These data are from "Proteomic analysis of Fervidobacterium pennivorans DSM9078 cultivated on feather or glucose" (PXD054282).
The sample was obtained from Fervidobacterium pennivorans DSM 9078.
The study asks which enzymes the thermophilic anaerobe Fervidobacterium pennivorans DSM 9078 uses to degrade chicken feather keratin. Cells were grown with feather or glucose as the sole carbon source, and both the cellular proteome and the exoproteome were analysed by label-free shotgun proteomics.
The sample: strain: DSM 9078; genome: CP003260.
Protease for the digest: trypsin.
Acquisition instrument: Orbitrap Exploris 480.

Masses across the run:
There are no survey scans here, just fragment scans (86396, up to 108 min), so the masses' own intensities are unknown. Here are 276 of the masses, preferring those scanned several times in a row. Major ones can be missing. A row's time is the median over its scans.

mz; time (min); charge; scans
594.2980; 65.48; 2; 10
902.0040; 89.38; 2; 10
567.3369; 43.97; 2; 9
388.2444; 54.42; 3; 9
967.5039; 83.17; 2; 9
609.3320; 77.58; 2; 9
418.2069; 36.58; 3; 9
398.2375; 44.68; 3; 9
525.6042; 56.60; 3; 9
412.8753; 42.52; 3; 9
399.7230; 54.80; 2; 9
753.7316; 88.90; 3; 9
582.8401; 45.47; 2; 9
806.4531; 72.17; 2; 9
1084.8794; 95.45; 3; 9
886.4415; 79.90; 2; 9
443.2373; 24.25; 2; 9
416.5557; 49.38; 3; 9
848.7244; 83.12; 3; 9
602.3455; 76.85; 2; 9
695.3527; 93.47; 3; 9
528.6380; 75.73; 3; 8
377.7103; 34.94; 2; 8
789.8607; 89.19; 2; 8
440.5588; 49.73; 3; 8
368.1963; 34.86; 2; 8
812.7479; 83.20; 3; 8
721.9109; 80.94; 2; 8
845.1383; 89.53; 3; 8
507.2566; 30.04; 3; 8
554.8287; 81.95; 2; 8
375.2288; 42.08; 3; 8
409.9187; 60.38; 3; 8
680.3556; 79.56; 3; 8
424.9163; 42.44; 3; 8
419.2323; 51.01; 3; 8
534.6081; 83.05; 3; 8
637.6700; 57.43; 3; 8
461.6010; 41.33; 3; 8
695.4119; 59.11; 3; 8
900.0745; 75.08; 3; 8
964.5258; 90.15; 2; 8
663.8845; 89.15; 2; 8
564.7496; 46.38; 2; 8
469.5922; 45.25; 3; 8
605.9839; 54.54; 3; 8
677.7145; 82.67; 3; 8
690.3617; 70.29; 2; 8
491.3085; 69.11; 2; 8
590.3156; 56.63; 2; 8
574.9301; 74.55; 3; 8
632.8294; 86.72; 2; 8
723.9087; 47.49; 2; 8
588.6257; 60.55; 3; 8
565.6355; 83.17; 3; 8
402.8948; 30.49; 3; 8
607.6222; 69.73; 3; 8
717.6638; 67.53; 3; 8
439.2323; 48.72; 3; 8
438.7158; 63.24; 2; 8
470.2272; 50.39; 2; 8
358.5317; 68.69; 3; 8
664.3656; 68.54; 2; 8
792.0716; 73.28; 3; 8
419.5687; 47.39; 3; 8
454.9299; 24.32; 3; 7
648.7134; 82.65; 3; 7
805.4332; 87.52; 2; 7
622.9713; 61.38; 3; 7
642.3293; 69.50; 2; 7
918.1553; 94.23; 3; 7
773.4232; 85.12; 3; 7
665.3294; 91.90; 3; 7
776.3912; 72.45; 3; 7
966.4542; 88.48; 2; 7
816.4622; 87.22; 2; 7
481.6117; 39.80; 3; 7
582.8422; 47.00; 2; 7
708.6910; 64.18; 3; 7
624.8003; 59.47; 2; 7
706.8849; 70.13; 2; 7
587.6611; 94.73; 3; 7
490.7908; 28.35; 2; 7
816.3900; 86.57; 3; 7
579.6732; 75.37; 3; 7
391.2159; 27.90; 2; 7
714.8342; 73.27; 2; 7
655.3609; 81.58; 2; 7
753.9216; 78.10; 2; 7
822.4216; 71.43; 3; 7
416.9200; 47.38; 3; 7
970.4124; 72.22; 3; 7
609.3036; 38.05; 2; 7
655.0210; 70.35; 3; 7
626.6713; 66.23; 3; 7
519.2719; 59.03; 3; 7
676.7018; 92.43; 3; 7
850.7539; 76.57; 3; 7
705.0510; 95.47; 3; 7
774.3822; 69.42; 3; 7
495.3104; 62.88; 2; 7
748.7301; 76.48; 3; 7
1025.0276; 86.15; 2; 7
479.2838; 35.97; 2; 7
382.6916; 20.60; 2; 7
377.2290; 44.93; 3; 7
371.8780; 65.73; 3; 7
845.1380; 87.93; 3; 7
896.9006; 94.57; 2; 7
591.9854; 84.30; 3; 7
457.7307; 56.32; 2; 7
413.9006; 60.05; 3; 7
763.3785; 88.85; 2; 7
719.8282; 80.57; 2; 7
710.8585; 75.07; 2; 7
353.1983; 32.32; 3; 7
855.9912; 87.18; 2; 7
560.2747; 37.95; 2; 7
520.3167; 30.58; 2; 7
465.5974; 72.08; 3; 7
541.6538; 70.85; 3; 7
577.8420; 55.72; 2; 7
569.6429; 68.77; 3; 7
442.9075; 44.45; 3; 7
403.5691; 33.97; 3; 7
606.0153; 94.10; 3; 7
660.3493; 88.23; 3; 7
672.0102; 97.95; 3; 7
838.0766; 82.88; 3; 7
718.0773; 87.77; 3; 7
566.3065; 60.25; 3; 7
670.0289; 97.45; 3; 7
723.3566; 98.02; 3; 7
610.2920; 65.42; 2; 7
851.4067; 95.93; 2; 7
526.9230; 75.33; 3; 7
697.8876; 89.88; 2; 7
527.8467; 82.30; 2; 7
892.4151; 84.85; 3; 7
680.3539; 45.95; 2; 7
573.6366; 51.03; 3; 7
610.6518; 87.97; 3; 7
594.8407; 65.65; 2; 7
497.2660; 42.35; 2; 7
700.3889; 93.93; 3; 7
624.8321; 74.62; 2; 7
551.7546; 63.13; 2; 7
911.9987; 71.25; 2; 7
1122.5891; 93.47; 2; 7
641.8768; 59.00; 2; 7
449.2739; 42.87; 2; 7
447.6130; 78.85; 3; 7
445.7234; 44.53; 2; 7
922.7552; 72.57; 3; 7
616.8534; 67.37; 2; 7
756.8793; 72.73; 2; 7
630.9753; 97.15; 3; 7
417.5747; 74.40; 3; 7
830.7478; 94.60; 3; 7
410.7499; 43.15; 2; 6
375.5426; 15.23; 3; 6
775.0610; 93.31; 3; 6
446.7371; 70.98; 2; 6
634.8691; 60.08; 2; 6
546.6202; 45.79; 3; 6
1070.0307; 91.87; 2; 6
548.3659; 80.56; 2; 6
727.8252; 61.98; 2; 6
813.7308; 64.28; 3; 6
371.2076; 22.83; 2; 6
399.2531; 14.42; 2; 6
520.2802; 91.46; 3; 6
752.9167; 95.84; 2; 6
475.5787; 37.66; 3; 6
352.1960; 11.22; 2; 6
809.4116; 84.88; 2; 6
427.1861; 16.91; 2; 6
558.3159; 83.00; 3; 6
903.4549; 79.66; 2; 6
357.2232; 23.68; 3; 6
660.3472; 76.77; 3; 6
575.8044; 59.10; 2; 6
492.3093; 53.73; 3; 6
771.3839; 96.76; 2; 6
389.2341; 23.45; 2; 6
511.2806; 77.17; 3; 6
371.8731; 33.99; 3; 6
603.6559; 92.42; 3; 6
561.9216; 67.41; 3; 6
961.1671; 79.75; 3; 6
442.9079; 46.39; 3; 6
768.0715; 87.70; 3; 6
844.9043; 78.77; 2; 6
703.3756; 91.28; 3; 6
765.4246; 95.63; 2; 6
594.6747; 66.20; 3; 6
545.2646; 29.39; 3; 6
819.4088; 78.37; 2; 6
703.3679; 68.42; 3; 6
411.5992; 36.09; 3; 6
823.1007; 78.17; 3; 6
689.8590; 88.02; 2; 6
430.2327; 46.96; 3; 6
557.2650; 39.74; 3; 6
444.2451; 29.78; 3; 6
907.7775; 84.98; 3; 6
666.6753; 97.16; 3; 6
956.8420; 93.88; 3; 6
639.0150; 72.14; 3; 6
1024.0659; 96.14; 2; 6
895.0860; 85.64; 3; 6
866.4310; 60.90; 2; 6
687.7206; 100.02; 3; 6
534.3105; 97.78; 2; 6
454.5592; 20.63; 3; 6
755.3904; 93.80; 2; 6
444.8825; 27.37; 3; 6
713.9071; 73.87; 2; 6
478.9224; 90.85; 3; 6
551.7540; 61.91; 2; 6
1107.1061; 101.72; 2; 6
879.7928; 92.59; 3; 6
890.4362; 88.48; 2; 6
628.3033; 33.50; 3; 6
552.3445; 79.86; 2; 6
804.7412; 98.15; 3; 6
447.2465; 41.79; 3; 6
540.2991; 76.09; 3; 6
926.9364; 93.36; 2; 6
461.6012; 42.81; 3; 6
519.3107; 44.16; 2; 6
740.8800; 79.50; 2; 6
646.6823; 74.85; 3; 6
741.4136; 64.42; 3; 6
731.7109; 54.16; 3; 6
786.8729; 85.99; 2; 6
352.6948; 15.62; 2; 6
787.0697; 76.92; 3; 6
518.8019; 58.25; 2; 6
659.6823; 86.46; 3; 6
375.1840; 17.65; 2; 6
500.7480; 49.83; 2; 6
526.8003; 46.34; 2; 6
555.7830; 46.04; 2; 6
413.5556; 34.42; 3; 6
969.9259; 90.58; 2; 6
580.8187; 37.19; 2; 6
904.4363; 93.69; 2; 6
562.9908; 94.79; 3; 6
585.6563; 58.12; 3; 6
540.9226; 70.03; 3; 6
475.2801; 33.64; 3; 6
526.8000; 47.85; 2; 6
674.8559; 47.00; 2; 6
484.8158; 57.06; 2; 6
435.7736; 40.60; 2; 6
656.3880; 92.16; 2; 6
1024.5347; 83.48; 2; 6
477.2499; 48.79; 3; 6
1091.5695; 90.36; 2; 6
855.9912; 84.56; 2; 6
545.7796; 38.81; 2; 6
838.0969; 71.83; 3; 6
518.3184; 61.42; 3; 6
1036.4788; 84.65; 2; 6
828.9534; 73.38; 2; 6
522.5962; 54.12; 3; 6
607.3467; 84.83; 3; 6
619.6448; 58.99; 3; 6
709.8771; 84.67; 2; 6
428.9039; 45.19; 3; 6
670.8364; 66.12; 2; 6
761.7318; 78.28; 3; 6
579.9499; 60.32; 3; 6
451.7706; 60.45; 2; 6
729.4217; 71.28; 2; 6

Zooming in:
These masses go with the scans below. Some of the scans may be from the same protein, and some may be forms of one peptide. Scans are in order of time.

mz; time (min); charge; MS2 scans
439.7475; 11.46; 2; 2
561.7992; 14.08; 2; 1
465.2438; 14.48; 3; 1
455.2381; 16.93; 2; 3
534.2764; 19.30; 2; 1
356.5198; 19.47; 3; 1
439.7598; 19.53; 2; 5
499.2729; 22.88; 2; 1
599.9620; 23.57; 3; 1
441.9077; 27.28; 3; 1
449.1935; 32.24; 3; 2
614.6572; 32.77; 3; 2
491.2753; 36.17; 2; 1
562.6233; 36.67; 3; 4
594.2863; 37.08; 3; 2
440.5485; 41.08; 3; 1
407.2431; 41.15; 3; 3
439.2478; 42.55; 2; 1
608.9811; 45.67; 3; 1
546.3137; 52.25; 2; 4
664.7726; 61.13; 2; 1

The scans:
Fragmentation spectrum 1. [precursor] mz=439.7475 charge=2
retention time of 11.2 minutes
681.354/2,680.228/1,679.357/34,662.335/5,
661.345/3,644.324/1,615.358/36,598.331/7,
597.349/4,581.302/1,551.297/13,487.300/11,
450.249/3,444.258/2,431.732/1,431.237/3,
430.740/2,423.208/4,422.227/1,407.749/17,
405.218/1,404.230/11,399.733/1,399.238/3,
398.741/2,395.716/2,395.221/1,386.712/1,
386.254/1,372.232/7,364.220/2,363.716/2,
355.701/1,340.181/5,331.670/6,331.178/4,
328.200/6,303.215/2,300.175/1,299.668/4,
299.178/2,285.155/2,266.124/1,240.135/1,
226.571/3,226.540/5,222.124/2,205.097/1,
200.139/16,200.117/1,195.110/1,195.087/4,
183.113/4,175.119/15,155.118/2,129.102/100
Ion assignments:
  175.119 y1+
  303.215 y2+
  450.249 y3+
  551.297 y4+
  679.357 y5+
  340.181 y5++
  404.230 y6++
  200.139 b2+
  328.200 b3+
  386.254 y3-CH4SO+
  487.300 y4-CH4SO+
  615.358 y5-CH4SO+
  661.345 y5-H2O+
  662.335 y5-NH3+
  331.178 y5-H2O++
  331.670 y5-NH3++
  372.232 y6-CH4SO++
  395.221 y6-H2O++
  395.716 y6-NH3++
  183.113 b2-NH3+
  407.749 parent-CH4SO++
  430.740 parent-H2O++
  431.237 parent-NH3++
Candidates:
* AKQTM[Oxidation]KR (confidence 0.99)

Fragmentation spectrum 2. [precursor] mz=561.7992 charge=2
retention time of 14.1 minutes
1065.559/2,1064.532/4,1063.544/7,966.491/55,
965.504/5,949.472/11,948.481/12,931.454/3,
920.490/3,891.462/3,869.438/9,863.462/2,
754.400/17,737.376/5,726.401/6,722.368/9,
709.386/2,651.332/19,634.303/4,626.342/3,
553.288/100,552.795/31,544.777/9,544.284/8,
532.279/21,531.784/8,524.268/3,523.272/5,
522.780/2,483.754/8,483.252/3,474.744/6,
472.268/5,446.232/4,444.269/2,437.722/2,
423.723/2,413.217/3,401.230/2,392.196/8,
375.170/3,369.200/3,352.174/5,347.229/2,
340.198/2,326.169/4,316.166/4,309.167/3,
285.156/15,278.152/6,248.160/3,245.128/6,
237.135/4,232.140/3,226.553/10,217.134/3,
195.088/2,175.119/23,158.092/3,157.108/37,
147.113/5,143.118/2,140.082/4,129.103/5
Ion assignments:
  175.119 y1+
  232.140 y2+
  369.200 y3+
  651.332 y6+
  326.169 y6++
  722.368 y7+
  869.438 y8+
  966.491 y9+
  483.754 y9++
  401.230 b3+
  472.268 b4+
  626.342 b6+
  754.400 b7+
  891.462 b8+
  446.232 b8++
  948.481 b9+
  474.744 b9++
  157.108 y1-H2O+
  158.092 y1-NH3+
  352.174 y3-NH3+
  634.303 y6-NH3+
  949.472 y9-NH3+
  237.135 b2-NH3+
  737.376 b7-NH3+
  437.722 b8-NH3++
  931.454 b9-NH3+
  444.269 a4+
  726.401 a7+
  863.462 a8+
  920.490 a9+
  552.795 parent-H2O++
  553.288 parent-NH3++
  195.088 int HG
  217.134 int PF-CO
  245.128 int PF
  316.166 int PFA
  413.217 int PFAP
Candidates:
* RPFAPGQHGR (confidence 0.99)

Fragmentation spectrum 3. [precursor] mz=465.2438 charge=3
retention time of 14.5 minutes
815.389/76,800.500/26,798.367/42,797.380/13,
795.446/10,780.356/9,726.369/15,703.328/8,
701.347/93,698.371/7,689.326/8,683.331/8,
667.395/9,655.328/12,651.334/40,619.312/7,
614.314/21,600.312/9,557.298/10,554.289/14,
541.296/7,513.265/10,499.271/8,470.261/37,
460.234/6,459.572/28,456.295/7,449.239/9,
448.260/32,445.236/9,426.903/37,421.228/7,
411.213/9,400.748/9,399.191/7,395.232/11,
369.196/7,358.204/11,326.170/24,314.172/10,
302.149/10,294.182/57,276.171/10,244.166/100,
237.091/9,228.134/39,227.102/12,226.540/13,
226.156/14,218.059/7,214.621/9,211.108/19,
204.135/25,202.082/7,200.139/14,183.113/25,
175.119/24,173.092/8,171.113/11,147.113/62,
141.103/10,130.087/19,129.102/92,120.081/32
Against scan 2, the neutral mass is about 271.13 Da heavier. Shared peaks include scan 2's y1+, y3+, y6+ and y6++.
Ion assignments:
  175.119 y1+
  369.196 y3+
  554.289 y5+
  651.334 y6+
  326.170 y6++
  426.903 y11+++
  214.621 b3++
  449.239 b8++
  513.265 b9++
  411.213 b3-NH3+
  655.328 b5-NH3+
  726.369 b6-NH3+
  459.572 parent-NH3+++
  120.081 imm(F)
Candidates:
* DRRPFAPGQHGR (confidence 0.99)

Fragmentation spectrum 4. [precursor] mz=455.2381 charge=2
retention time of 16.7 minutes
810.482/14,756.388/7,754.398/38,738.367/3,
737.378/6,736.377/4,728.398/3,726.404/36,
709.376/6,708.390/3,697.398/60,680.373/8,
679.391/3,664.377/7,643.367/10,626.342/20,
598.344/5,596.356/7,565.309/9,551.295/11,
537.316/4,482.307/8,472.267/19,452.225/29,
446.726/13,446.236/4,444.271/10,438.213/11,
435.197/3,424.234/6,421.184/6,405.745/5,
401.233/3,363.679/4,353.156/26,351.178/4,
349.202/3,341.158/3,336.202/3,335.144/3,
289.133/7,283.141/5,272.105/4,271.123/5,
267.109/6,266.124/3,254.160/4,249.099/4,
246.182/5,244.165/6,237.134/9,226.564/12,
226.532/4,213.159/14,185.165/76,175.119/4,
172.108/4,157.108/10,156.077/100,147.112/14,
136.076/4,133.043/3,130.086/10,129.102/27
Compared with scan 2, this peptide measures about 213.12 Da lighter. Recurring here: that scan's b3+, b4+, b6+ and b7+. Moved by the same mass: scan 2's y3+ to 156.077 (y1+ here), y6+ to 438.213 (y4+ here).
Ion assignments:
  156.077 y1+
  341.158 y3+
  438.213 y4+
  254.160 b2+
  401.233 b3+
  472.267 b4+
  626.342 b6+
  754.398 b7+
  266.124 y2-H2O+
  267.109 y2-NH3+
  421.184 y4-NH3+
  237.134 b2-NH3+
  737.378 b7-NH3+
  444.271 a4+
  598.344 a6+
  726.404 a7+
  446.236 parent-H2O++
  446.726 parent-NH3++
  283.141 int PGQ
Candidates:
* RPFAPGQH (confidence 0.99)

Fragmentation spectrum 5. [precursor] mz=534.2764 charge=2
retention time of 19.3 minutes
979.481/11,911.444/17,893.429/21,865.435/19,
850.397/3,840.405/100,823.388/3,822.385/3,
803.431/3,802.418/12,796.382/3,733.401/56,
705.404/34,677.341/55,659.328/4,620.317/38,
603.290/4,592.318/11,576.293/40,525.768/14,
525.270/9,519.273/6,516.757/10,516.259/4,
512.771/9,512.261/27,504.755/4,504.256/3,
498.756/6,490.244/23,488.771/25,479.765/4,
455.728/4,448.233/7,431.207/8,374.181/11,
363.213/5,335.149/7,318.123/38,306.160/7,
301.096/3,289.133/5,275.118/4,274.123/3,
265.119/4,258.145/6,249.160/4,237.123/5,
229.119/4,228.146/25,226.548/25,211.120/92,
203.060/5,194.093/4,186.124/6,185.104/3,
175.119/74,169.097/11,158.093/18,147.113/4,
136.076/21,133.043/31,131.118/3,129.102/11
Ion assignments:
  175.119 y1+
  335.149 y2+
  448.233 y3+
  519.273 y4+
  576.293 y5+
  677.341 y6+
  840.405 y7+
  498.756 y8++
  228.146 b2+
  620.317 b6+
  733.401 b7+
  893.429 b8+
  158.093 y1-NH3+
  318.123 y2-NH3+
  431.207 y3-NH3+
  659.328 y6-H2O+
  979.481 y8-NH3+
  490.244 y8-NH3++
  211.120 b2-NH3+
  374.181 b3-NH3+
  603.290 b6-NH3+
  363.213 a3+
  592.318 a6+
  705.404 a7+
  865.435 a8+
  525.270 parent-H2O++
  525.768 parent-NH3++
  237.123 int YT-CO
  265.119 int YT
  274.123 int LC[Carbamidomethyl]
  133.043 imm(C(cam))
  136.076 imm(Y)
Candidates:
* ARYTGALC[Carbamidomethyl]R (confidence 0.99)

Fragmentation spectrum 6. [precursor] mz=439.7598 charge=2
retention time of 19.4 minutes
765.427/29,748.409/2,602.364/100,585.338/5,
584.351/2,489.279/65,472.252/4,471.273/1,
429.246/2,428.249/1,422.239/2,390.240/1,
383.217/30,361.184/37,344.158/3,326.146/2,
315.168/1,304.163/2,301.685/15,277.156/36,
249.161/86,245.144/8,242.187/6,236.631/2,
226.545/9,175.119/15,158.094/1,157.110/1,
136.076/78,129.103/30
Ion assignments:
  175.119 y1+
  304.163 y2+
  361.184 y3+
  489.279 y4+
  245.144 y4++
  602.364 y5+
  301.685 y5++
  765.427 y6+
  383.217 y6++
  277.156 b2+
  390.240 b3+
  157.110 y1-H2O+
  158.094 y1-NH3+
  344.158 y3-NH3+
  471.273 y4-H2O+
  472.252 y4-NH3+
  236.631 y4-NH3++
  584.351 y5-H2O+
  585.338 y5-NH3+
  249.161 a2+
  242.187 int LK
  315.168 int KGE
  428.249 int LKGE
  136.076 imm(Y)
Candidates:
* LYLKGER (confidence 0.99)

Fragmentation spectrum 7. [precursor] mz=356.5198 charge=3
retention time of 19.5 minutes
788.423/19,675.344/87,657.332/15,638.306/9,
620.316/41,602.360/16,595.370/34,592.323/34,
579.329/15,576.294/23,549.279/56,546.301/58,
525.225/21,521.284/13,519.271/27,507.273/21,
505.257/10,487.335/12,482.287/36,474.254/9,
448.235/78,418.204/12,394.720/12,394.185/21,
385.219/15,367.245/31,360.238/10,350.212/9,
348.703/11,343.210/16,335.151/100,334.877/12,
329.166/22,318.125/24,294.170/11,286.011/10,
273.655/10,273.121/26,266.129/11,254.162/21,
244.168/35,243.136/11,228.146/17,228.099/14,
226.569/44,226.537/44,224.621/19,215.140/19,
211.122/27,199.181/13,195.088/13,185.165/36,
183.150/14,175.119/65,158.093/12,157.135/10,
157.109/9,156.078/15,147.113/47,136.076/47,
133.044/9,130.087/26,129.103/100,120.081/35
Same neutral mass as scan 5, at another charge and at about the same time. Shared peaks include scan 5's b2+, b6+, y1+, y2+, y3+, y4+ and y5+.
Ion assignments:
  175.119 y1+
  335.151 y2+
  448.235 y3+
  224.621 y3++
  519.271 y4+
  576.294 y5+
  228.146 b2+
  549.279 b5+
  620.316 b6+
  157.109 y1-H2O+
  158.093 y1-NH3+
  318.125 y2-NH3+
  211.122 b2-NH3+
  521.284 a5+
  592.323 a6+
  133.044 imm(C(cam))
  136.076 imm(Y)
Candidates:
* ARYTGALC[Carbamidomethyl]R (confidence 0.99)

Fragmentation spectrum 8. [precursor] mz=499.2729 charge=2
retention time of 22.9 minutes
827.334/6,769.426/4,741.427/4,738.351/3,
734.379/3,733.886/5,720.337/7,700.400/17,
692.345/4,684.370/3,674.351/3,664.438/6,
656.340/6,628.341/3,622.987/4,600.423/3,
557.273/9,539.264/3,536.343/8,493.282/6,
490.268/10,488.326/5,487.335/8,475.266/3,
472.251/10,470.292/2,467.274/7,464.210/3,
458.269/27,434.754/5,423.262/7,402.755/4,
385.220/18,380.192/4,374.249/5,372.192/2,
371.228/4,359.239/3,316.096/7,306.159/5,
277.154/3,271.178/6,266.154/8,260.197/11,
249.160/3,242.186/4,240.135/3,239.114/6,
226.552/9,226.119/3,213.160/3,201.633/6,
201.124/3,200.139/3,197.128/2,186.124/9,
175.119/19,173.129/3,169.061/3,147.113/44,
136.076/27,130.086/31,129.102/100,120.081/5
Ion assignments:
  147.113 y1+
  260.197 y2+
  423.262 y3+
  536.343 y4+
  664.438 y5+
  434.754 y7++
  738.351 b6+
  129.102 y1-H2O+
  130.086 y1-NH3+
  242.186 y2-H2O+
  402.755 y7-CH4SO++
  169.061 b2-H2O+
  316.096 b3-H2O+
  557.273 b5-H2O+
  674.351 b6-CH4SO+
  720.337 b6-H2O+
  467.274 parent-CH4SO++
  490.268 parent-H2O++
  136.076 imm(Y)
Candidates:
* EGM[Oxidation]KLYLK (confidence 0.99)

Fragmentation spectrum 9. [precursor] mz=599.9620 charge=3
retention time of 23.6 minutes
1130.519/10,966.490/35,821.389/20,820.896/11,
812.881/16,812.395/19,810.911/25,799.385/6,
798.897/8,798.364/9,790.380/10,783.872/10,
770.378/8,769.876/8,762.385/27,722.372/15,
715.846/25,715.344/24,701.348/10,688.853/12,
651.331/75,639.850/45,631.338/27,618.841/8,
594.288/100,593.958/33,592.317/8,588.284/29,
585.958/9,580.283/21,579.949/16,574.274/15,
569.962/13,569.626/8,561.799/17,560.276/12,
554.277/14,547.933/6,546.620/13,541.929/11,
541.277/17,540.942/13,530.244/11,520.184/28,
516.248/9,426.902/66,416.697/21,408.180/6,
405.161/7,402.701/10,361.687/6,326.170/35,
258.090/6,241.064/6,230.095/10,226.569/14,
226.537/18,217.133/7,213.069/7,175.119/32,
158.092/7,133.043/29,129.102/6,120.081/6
Against scan 3, this peptide measures about 404.15 Da heavier. Shared peaks include that scan's y1+, y5+, y6+ and y6++. Moved by the same mass, divided by the ion's charge: that scan's b3++ to 416.697 (b6++ here), b9++ to 715.344 (b12++ here).
Ion assignments:
  175.119 y1+
  554.277 y5+
  651.331 y6+
  326.170 y6++
  722.372 y7+
  361.687 y7++
  966.490 y9+
  561.799 y10++
  639.850 y11++
  546.620 y14+++
  258.090 b2+
  405.161 b3+
  520.184 b4+
  416.697 b6++
  574.274 b9++
  715.344 b12++
  783.872 b13++
  158.092 y1-NH3+
  631.338 y11-NH3++
  688.853 y12-NH3++
  762.385 y13-NH3++
  810.911 y14-NH3++
  408.180 b6-NH3++
  530.244 b8-NH3++
  1130.519 b9-NH3+
  133.043 a1+
  230.095 a2+
  593.958 parent-H2O+++
  594.288 parent-NH3+++
  120.081 imm(F)
  715.846 b12++ isotope
Candidates:
* C[Carbamidomethyl]PFDRRPFAPGQHGR (confidence 0.99)

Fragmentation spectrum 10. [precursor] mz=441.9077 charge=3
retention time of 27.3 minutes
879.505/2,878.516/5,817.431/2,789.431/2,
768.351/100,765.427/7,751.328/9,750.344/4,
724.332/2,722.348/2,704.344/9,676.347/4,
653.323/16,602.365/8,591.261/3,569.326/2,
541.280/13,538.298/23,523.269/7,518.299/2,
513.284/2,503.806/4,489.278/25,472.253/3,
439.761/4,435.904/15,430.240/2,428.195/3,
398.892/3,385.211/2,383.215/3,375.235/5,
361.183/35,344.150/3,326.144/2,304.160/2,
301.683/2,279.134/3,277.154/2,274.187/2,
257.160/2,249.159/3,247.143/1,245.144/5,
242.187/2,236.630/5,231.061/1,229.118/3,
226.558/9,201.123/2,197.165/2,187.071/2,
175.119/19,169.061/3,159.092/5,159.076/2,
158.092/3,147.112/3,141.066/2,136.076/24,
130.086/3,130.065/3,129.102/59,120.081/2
Relative to scan 6, the neutral mass is about 445.20 Da heavier. Recurring here: that scan's y2+, y3+, y4+, y4++, y5+, y5++, y6+ and y6++. Moved by the same mass: that scan's b2+ to 722.348 (b6+ here).
Ion assignments:
  175.119 y1+
  304.160 y2+
  361.183 y3+
  489.278 y4+
  245.144 y4++
  602.365 y5+
  301.683 y5++
  765.427 y6+
  383.215 y6++
  878.516 y7+
  439.761 y7++
  503.806 y8++
  569.326 y9++
  398.892 y10+++
  187.071 b2+
  722.348 b6+
  158.092 y1-NH3+
  344.150 y3-NH3+
  472.253 y4-NH3+
  236.630 y4-NH3++
  169.061 b2-H2O+
  428.195 b4-H2O+
  541.280 b5-H2O+
  704.344 b6-H2O+
  817.431 b7-H2O+
  159.076 a2+
  435.904 parent-H2O+++
  242.187 int KL
  249.159 int LY-CO
  277.154 int LY
  136.076 imm(Y)
Candidates:
* EGMKLYLKGER (confidence 0.99)

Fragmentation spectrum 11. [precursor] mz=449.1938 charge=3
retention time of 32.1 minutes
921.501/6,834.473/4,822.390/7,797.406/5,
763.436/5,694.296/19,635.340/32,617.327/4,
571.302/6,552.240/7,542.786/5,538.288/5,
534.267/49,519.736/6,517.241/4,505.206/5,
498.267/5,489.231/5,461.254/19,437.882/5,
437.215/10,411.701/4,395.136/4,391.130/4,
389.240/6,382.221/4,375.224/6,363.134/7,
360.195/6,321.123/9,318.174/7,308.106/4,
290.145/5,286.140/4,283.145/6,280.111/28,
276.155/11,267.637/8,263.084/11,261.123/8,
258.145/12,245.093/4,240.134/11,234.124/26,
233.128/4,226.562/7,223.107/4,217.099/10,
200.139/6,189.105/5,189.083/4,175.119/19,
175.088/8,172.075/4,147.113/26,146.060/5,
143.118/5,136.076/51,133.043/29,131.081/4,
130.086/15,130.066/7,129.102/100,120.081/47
Ion assignments:
  175.119 y1+
  290.145 y2+
  437.215 y3+
  534.267 y4+
  267.637 y4++
  694.296 y5+
  822.390 y6+
  411.701 y6++
  519.736 y8++
  308.106 b2+
  395.136 b3+
  517.241 y4-NH3+
  133.043 a1+
  280.111 a2+
  505.206 int SEKC[Carbamidomethyl]
  120.081 imm(F)
Candidates:
* C[Carbamidomethyl]FSEKC[Carbamidomethyl]PFDR (confidence 0.99)
Probable co-eluting peptide: NFYSAKPYVEK, 3+, precursor 449.23. Ions: y1+ 147.113, y2+ 276.155, y3+ 375.224, y4+ 538.288, y5+ 635.340, y6+ 763.436, y7+ 834.473, y8+ 921.501

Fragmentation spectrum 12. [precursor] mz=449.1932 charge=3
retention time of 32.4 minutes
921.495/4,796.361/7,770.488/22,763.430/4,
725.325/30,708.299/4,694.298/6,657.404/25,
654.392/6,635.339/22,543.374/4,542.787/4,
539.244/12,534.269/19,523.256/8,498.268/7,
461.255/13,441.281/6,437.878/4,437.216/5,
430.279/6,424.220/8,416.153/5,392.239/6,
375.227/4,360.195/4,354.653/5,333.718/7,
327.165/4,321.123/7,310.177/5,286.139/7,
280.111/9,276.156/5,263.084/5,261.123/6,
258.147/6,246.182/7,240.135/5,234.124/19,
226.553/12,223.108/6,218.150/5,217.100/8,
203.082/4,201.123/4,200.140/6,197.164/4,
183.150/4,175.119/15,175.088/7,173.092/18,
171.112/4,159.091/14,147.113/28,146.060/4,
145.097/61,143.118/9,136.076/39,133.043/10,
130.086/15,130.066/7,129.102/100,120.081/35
Same precursor as scan 11 and at about the same time. Shared peaks include that scan's y1+, y3+, y4+ and y5+.
Ion assignments:
  175.119 y1+
  437.216 y3+
  534.269 y4+
  694.298 y5+
  133.043 a1+
  280.111 a2+
  120.081 imm(F)
Candidates:
* C[Carbamidomethyl]FSEKC[Carbamidomethyl]PFDR (confidence 0.90)

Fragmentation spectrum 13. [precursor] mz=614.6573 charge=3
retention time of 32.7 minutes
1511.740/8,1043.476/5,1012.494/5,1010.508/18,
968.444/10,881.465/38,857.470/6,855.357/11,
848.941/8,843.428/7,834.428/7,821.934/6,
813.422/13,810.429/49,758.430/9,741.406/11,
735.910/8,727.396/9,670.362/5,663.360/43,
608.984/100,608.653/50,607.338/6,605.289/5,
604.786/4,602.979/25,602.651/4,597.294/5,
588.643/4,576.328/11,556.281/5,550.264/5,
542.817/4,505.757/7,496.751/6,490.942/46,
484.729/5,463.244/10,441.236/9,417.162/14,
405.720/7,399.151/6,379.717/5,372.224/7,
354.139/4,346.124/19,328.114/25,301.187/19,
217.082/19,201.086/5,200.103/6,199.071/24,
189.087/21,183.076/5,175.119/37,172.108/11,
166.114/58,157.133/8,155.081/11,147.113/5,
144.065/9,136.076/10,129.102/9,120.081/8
Ion assignments:
  175.119 y1+
  166.114 y2++
  758.430 y6+
  379.717 y6++
  542.817 y9++
  607.338 y10++
  735.910 y12++
  821.934 y14++
  200.103 b2+
  1511.740 b14+
  834.428 b15++
  670.362 y5-NH3+
  741.406 y6-NH3+
  727.396 y12-NH3++
  813.422 y14-NH3++
  848.941 y15-NH3++
  183.076 b2-NH3+
  354.139 b4-H2O+
  855.357 b8-NH3+
  968.444 b9-NH3+
  484.729 b9-NH3++
  172.108 a2+
  608.653 parent-H2O+++
  608.984 parent-NH3+++
  189.087 int DT-CO
  199.071 int DT-H2O
  217.082 int DT
Candidates:
* QAGDTRENLVAQVERR (confidence 0.99)

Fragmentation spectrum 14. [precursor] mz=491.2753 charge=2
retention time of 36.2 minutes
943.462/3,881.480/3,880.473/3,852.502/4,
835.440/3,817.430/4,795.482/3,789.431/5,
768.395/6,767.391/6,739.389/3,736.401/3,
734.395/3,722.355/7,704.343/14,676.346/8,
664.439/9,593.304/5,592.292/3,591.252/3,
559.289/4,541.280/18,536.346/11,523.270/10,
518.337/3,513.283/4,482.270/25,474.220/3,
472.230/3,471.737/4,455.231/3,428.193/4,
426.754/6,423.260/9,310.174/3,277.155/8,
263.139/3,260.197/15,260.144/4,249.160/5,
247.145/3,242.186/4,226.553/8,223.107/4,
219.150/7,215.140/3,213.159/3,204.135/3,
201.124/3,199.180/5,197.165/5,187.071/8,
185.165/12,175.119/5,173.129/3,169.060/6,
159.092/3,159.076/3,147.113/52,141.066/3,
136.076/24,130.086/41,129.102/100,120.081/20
Against scan 8, this peptide measures about 16.00 Da lighter. Recurring here: that scan's y1+, y2+, y3+, y4+ and y5+. Shifted by that mass, divided by the ion's charge: scan 8's b6+ to 722.355, y7++ to 426.754.
Ion assignments:
  147.113 y1+
  260.197 y2+
  423.260 y3+
  536.346 y4+
  664.439 y5+
  795.482 y6+
  852.502 y7+
  426.754 y7++
  187.071 b2+
  559.289 b5+
  722.355 b6+
  835.440 b7+
  129.102 y1-H2O+
  130.086 y1-NH3+
  242.186 y2-H2O+
  518.337 y4-H2O+
  169.060 b2-H2O+
  428.193 b4-H2O+
  541.280 b5-H2O+
  704.343 b6-H2O+
  817.430 b7-H2O+
  159.076 a2+
  482.270 parent-H2O++
  249.160 int LY-CO
  260.144 int MK
  277.155 int LY
  136.076 imm(Y)
Candidates:
* EGMKLYLK (confidence 0.99)

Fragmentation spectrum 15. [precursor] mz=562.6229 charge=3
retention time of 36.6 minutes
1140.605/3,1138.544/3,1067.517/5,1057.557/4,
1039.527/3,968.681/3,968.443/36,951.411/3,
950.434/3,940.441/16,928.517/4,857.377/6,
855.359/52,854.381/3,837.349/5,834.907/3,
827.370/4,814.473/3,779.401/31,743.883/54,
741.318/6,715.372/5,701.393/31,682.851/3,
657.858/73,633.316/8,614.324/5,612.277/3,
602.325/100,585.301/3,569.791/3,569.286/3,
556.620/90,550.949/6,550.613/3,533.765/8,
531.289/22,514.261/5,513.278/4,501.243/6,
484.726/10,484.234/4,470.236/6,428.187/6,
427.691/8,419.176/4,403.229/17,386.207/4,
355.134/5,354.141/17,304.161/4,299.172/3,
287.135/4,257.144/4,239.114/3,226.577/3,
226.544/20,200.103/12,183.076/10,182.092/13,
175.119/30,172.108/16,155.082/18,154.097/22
Relative to scan 13, the neutral mass is about 156.10 Da lighter. Recurring here: scan 13's b2+ and y1+. Moved by the same mass, divided by the ion's charge: scan 13's y6+ to 602.325 (y5+ here), y12++ to 657.858 (y11++ here), y14++ to 743.883 (y13++ here).
Ion assignments:
  175.119 y1+
  304.161 y2+
  403.229 y3+
  531.289 y4+
  602.325 y5+
  701.393 y6+
  814.473 y7+
  928.517 y8+
  1057.557 y9+
  657.858 y11++
  715.372 y12++
  743.883 y13++
  779.401 y14++
  200.103 b2+
  287.135 y2-NH3+
  386.207 y3-NH3+
  513.278 y4-H2O+
  514.261 y4-NH3+
  257.144 y4-H2O++
  585.301 y5-NH3+
  182.092 b2-H2O+
  183.076 b2-NH3+
  239.114 b3-H2O+
  354.141 b4-H2O+
  612.277 b6-NH3+
  741.318 b7-NH3+
  854.381 b8-H2O+
  855.359 b8-NH3+
  427.691 b8-H2O++
  428.187 b8-NH3++
  968.443 b9-NH3+
  484.234 b9-H2O++
  484.726 b9-NH3++
  1067.517 b10-NH3+
  533.765 b10-H2O++
  1138.544 b11-NH3+
  569.286 b11-H2O++
  633.316 b12-H2O++
  682.851 b13-H2O++
  172.108 a2+
  556.620 parent-H2O+++
  299.172 int VAQ
  501.243 int TREN
  569.791 b11-H2O++ isotope
Candidates:
* QAGDTRENLVAQVER (confidence 0.99)

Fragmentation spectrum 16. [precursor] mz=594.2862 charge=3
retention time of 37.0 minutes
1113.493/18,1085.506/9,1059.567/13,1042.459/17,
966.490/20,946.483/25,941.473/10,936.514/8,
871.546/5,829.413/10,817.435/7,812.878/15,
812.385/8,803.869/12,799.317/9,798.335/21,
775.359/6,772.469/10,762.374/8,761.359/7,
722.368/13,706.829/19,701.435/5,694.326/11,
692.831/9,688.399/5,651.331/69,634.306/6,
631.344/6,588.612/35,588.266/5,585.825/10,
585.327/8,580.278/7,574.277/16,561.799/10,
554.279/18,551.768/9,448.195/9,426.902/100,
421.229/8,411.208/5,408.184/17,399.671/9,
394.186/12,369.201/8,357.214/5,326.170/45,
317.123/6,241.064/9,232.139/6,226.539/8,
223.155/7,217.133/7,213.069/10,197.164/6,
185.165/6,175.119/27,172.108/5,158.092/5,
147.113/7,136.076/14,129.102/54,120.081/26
Against scan 9, this peptide measures about 17.03 Da lighter. The peaks in common include that scan's y1+, y5+, y6+, y6++, y7+, y9+ and y10++. Moved by the same mass, divided by the ion's charge: scan 9's b2+ to 241.064, b6++ to 408.184, b12++ to 706.829, b13++ to 775.359.
Ion assignments:
  175.119 y1+
  232.139 y2+
  369.201 y3+
  554.279 y5+
  651.331 y6+
  326.170 y6++
  722.368 y7+
  966.490 y9+
  561.799 y10++
  241.064 b2+
  408.184 b6++
  706.829 b12++
  775.359 b13++
  803.869 b14++
  158.092 y1-NH3+
  634.306 y6-NH3+
  798.335 b6-NH3+
  399.671 b6-NH3++
  448.195 b7-NH3++
  1042.459 b8-NH3+
  1113.493 b9-NH3+
  213.069 a2+
  588.612 parent-NH3+++
  120.081 imm(F)
Candidates:
* C[Pyro-carbamidomethyl]PFDRRPFAPGQHGR (confidence 0.70)

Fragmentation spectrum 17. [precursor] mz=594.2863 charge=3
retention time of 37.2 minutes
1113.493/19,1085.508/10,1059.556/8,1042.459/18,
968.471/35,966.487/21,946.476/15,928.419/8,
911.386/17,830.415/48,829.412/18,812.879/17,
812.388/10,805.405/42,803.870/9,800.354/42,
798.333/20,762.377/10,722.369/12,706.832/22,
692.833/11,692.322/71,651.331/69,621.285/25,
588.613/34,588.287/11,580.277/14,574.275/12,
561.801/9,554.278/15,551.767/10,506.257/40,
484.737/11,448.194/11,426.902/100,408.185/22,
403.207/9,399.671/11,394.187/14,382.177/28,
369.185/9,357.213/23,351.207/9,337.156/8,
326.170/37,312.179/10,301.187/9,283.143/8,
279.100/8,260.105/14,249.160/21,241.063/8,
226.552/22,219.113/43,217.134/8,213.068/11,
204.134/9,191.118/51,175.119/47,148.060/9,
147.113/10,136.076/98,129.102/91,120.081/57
Relative to scan 9, this peptide measures about 17.03 Da lighter. Recurring here: that scan's y1+, y5+, y6+, y6++, y7+, y9+ and y10++. Shifted by that mass, divided by the ion's charge: scan 9's b2+ to 241.063, b6++ to 408.185, b12++ to 706.832.
Ion assignments:
  175.119 y1+
  554.278 y5+
  651.331 y6+
  326.170 y6++
  722.369 y7+
  966.487 y9+
  561.801 y10++
  241.063 b2+
  408.185 b6++
  706.832 b12++
  803.870 b14++
  762.377 y13-NH3++
  798.333 b6-NH3+
  399.671 b6-NH3++
  448.194 b7-NH3++
  1042.459 b8-NH3+
  1113.493 b9-NH3+
  213.068 a2+
  588.287 parent-H2O+++
  588.613 parent-NH3+++
  120.081 imm(F)
Candidates:
* C[Pyro-carbamidomethyl]PFDRRPFAPGQHGR (confidence 0.70)

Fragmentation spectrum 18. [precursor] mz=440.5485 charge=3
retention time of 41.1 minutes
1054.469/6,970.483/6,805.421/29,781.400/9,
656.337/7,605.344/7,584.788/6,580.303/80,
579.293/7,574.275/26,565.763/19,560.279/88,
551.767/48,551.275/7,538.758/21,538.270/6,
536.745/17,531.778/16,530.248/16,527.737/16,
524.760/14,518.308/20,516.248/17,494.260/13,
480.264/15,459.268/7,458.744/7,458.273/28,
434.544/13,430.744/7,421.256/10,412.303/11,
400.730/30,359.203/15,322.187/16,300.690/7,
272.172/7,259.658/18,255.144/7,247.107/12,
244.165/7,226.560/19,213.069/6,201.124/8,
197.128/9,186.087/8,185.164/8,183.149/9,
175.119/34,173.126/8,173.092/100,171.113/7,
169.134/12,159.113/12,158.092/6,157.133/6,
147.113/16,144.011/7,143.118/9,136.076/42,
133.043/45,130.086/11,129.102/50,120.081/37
Against scan 9, this peptide measures about 478.24 Da lighter. The peaks in common include scan 9's b9++. Shifted by that mass, divided by the ion's charge: scan 9's y6+ to 173.092 (y2+ here), y11++ to 400.730 (y7++ here).
Ion assignments:
  173.092 y2+
  400.730 y7++
  531.778 y9++
  580.303 y10++
  538.758 b8++
  574.275 b9++
  530.248 b8-NH3++
  565.763 b9-NH3++
  133.043 a1+
  434.544 parent-H2O+++
  120.081 imm(F)
Candidates:
* C[Carbamidomethyl]PFDRRPFAPG (confidence 0.99)

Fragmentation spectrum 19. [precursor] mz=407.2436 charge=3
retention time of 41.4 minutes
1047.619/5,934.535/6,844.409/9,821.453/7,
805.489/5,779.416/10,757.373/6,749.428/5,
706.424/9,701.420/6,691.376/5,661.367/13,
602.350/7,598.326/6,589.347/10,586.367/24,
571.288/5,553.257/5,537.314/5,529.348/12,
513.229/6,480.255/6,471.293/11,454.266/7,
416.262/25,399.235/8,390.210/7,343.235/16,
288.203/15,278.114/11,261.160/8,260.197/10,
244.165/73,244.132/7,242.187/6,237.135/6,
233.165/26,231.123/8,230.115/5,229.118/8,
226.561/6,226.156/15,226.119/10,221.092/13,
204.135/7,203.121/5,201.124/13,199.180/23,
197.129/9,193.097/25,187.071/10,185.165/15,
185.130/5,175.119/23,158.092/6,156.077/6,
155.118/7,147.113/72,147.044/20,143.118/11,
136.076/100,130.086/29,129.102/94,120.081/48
Ion assignments:
  175.119 y1+
  288.203 y2+
  416.262 y3+
  529.348 y4+
  586.367 y5+
  749.428 y6+
  242.187 b2+
  343.235 b3+
  471.293 b4+
  691.376 b6+
  158.092 y1-NH3+
  399.235 y3-NH3+
  537.314 y9-H2O++
  454.266 b4-NH3+
  136.076 imm(Y)
Candidates:
* KLTQYGLQLR (confidence 0.99)

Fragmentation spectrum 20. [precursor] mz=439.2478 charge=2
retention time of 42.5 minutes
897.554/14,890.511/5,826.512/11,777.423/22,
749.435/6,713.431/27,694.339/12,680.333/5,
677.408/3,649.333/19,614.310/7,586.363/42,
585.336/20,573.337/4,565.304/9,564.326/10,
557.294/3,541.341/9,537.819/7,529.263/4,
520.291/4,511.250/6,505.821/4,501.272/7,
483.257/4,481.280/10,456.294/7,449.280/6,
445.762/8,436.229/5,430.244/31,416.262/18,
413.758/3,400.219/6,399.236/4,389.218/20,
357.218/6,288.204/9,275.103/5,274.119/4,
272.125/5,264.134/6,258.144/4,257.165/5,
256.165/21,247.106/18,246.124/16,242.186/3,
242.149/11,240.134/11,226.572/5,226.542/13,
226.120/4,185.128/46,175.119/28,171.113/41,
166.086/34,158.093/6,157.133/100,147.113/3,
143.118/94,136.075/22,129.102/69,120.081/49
Compared with scan 19, the neutral mass is about 342.23 Da lighter. Shared peaks include scan 19's y1+, y2+, y3+, y5+ and y6+.
Ion assignments:
  175.119 y1+
  288.204 y2+
  416.262 y3+
  586.363 y5+
  749.435 y6+
  158.093 y1-NH3+
  399.236 y3-NH3+
  274.119 b2-H2O+
  275.103 b2-NH3+
  264.134 a2+
  430.244 parent-H2O++
  136.075 imm(Y)
Candidates:
* QYGLQLR (confidence 0.85)

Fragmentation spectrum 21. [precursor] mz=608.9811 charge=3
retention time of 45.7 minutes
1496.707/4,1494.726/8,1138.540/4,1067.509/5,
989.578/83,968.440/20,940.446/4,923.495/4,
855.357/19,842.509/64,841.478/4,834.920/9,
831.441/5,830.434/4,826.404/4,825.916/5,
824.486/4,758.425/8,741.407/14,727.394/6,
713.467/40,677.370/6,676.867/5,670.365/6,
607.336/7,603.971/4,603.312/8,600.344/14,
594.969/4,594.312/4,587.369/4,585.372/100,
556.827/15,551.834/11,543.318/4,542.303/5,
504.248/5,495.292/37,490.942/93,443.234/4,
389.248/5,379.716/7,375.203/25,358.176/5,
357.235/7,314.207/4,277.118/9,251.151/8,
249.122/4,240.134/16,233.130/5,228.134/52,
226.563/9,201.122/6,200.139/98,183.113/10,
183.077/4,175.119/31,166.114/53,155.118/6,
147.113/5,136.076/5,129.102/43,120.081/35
Against scan 13, this peptide measures about 17.03 Da lighter. Recurring here: that scan's y1+, y2++, y6+, y6++ and y10++. Moved by the same mass, divided by the ion's charge: scan 13's b2+ to 183.077, b14+ to 1494.726, b15++ to 825.916.
Ion assignments:
  175.119 y1+
  166.114 y2++
  758.425 y6+
  379.716 y6++
  607.336 y10++
  183.077 b2+
  855.357 b8+
  968.440 b9+
  1067.509 b10+
  1138.540 b11+
  1494.726 b14+
  825.916 b15++
  443.234 y3-NH3+
  542.303 y4-NH3+
  670.365 y5-NH3+
  741.407 y6-NH3+
  676.867 y11-NH3++
  727.394 y12-NH3++
  940.446 a9+
  603.312 parent-NH3+++
  677.370 y11-NH3++ isotope
Candidates:
* [Gln->pyro-Glu]-QAGDTRENLVAQVERR (confidence 0.99)

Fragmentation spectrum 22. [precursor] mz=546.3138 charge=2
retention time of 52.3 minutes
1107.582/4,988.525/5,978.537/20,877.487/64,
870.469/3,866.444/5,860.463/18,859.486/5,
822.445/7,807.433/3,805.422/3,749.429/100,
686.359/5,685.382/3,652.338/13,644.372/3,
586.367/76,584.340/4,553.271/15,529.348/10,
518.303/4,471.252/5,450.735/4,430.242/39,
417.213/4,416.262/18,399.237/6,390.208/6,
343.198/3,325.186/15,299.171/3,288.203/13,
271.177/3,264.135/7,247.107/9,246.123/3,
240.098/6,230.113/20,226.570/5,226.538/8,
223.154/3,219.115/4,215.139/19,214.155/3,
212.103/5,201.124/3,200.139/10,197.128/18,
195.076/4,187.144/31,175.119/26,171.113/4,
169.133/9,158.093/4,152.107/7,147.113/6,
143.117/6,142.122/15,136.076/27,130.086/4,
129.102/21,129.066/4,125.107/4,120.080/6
Compared with scan 19, this peptide measures about 128.10 Da lighter. Shared peaks include that scan's y1+, y2+, y3+, y4+, y5+ and y6+. Shifted by that mass: scan 19's b3+ to 215.139 (b2+ here), b4+ to 343.198 (b3+ here).
Ion assignments:
  175.119 y1+
  288.203 y2+
  416.262 y3+
  529.348 y4+
  586.367 y5+
  749.429 y6+
  877.487 y7+
  978.537 y8+
  215.139 b2+
  343.198 b3+
  158.093 y1-NH3+
  271.177 y2-NH3+
  399.237 y3-NH3+
  860.463 y7-NH3+
  197.128 b2-H2O+
  325.186 b3-H2O+
  187.144 a2+
  143.117 int GL-CO
  171.113 int GL
  212.103 int TQ-H2O
  230.113 int TQ
  299.171 int GLQ
  136.076 imm(Y)
Candidates:
* LTQYGLQLR (confidence 0.99)
Probable co-eluting peptide: KNIDITQGLVYSQR, 3+, precursor 545.63. Ions: y3+ 390.208, y4+ 553.271, b5+ 584.340, y5+ 652.338, y7+ 822.445, b8+ 870.469

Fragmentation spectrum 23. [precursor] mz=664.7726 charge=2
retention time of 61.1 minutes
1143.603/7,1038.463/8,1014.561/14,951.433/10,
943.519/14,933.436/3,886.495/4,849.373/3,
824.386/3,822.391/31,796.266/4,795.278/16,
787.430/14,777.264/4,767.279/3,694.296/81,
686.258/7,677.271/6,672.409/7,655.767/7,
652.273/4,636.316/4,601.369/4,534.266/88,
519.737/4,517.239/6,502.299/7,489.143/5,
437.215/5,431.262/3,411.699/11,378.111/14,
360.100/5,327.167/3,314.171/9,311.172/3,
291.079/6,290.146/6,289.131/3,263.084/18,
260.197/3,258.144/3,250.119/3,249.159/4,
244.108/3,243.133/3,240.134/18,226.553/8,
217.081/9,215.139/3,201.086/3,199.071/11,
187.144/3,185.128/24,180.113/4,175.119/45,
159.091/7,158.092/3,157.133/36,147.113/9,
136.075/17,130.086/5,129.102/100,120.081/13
Against scan 12, the neutral mass is about 17.03 Da lighter. Recurring here: scan 12's y1+, y3+, y4+ and y5+.
Ion assignments:
  175.119 y1+
  290.146 y2+
  437.215 y3+
  534.266 y4+
  694.296 y5+
  822.391 y6+
  411.699 y6++
  951.433 y7+
  1038.463 y8+
  519.737 y8++
  291.079 b2+
  378.111 b3+
  795.278 b6+
  158.092 y1-NH3+
  517.239 y4-NH3+
  677.271 y5-NH3+
  360.100 b3-H2O+
  489.143 b4-H2O+
  777.264 b6-H2O+
  263.084 a2+
  767.279 a6+
  655.767 parent-H2O++
  199.071 int SE-H2O
  217.081 int SE
  240.134 int EK-H2O
  258.144 int EK
  289.131 int KC[Carbamidomethyl]
  120.081 imm(F)
Candidates:
* C[Pyro-carbamidomethyl]FSEKC[Carbamidomethyl]PFDR (confidence 0.75)

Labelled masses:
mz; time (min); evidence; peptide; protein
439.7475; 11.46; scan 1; AKQTM[Oxidation]KR; rpsD
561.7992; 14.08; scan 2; RPFAPGQHGR; rpsD
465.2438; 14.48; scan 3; DRRPFAPGQHGR; rpsD
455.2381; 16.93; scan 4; RPFAPGQH; rpsD
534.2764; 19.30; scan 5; ARYTGALC[Carbamidomethyl]R; rpsD
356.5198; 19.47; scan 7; ARYTGALC[Carbamidomethyl]R; rpsD
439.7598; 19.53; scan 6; LYLKGER; rpsD
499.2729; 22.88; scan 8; EGM[Oxidation]KLYLK; rpsD
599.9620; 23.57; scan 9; C[Carbamidomethyl]PFDRRPFAPGQHGR; rpsD
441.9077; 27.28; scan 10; EGMKLYLKGER; rpsD
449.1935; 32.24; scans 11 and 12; C[Carbamidomethyl]FSEKC[Carbamidomethyl]PFDR; rpsD
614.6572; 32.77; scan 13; QAGDTRENLVAQVERR; rpsD
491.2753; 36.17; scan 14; EGMKLYLK; rpsD
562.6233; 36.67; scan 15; QAGDTRENLVAQVER; rpsD
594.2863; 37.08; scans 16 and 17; C[Pyro-carbamidomethyl]PFDRRPFAPGQHGR (uncertain); rpsD, if the peptide is right
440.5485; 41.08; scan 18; C[Carbamidomethyl]PFDRRPFAPG; rpsD
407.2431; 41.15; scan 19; KLTQYGLQLR; rpsD
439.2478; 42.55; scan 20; QYGLQLR; rpsD
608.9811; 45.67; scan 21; [Gln->pyro-Glu]-QAGDTRENLVAQVERR; rpsD
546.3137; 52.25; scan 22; LTQYGLQLR; rpsD
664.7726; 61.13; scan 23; C[Pyro-carbamidomethyl]FSEKC[Carbamidomethyl]PFDR (uncertain); rpsD, if the peptide is right

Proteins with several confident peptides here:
- Scans 1, 2, 3, 4, 5, 6, 7, 8, 9, 10, 11, 12, 13, 14, 15, 18, 19, 20, 21 and 22: 16 peptides of Small ribosomal subunit protein uS4 (rpsD, H9UD70). These scans cover residues 2-10, 15-45, 49-65 and 84-99 of its 209 residues. Scans 16, 17 and 23 may belong here too.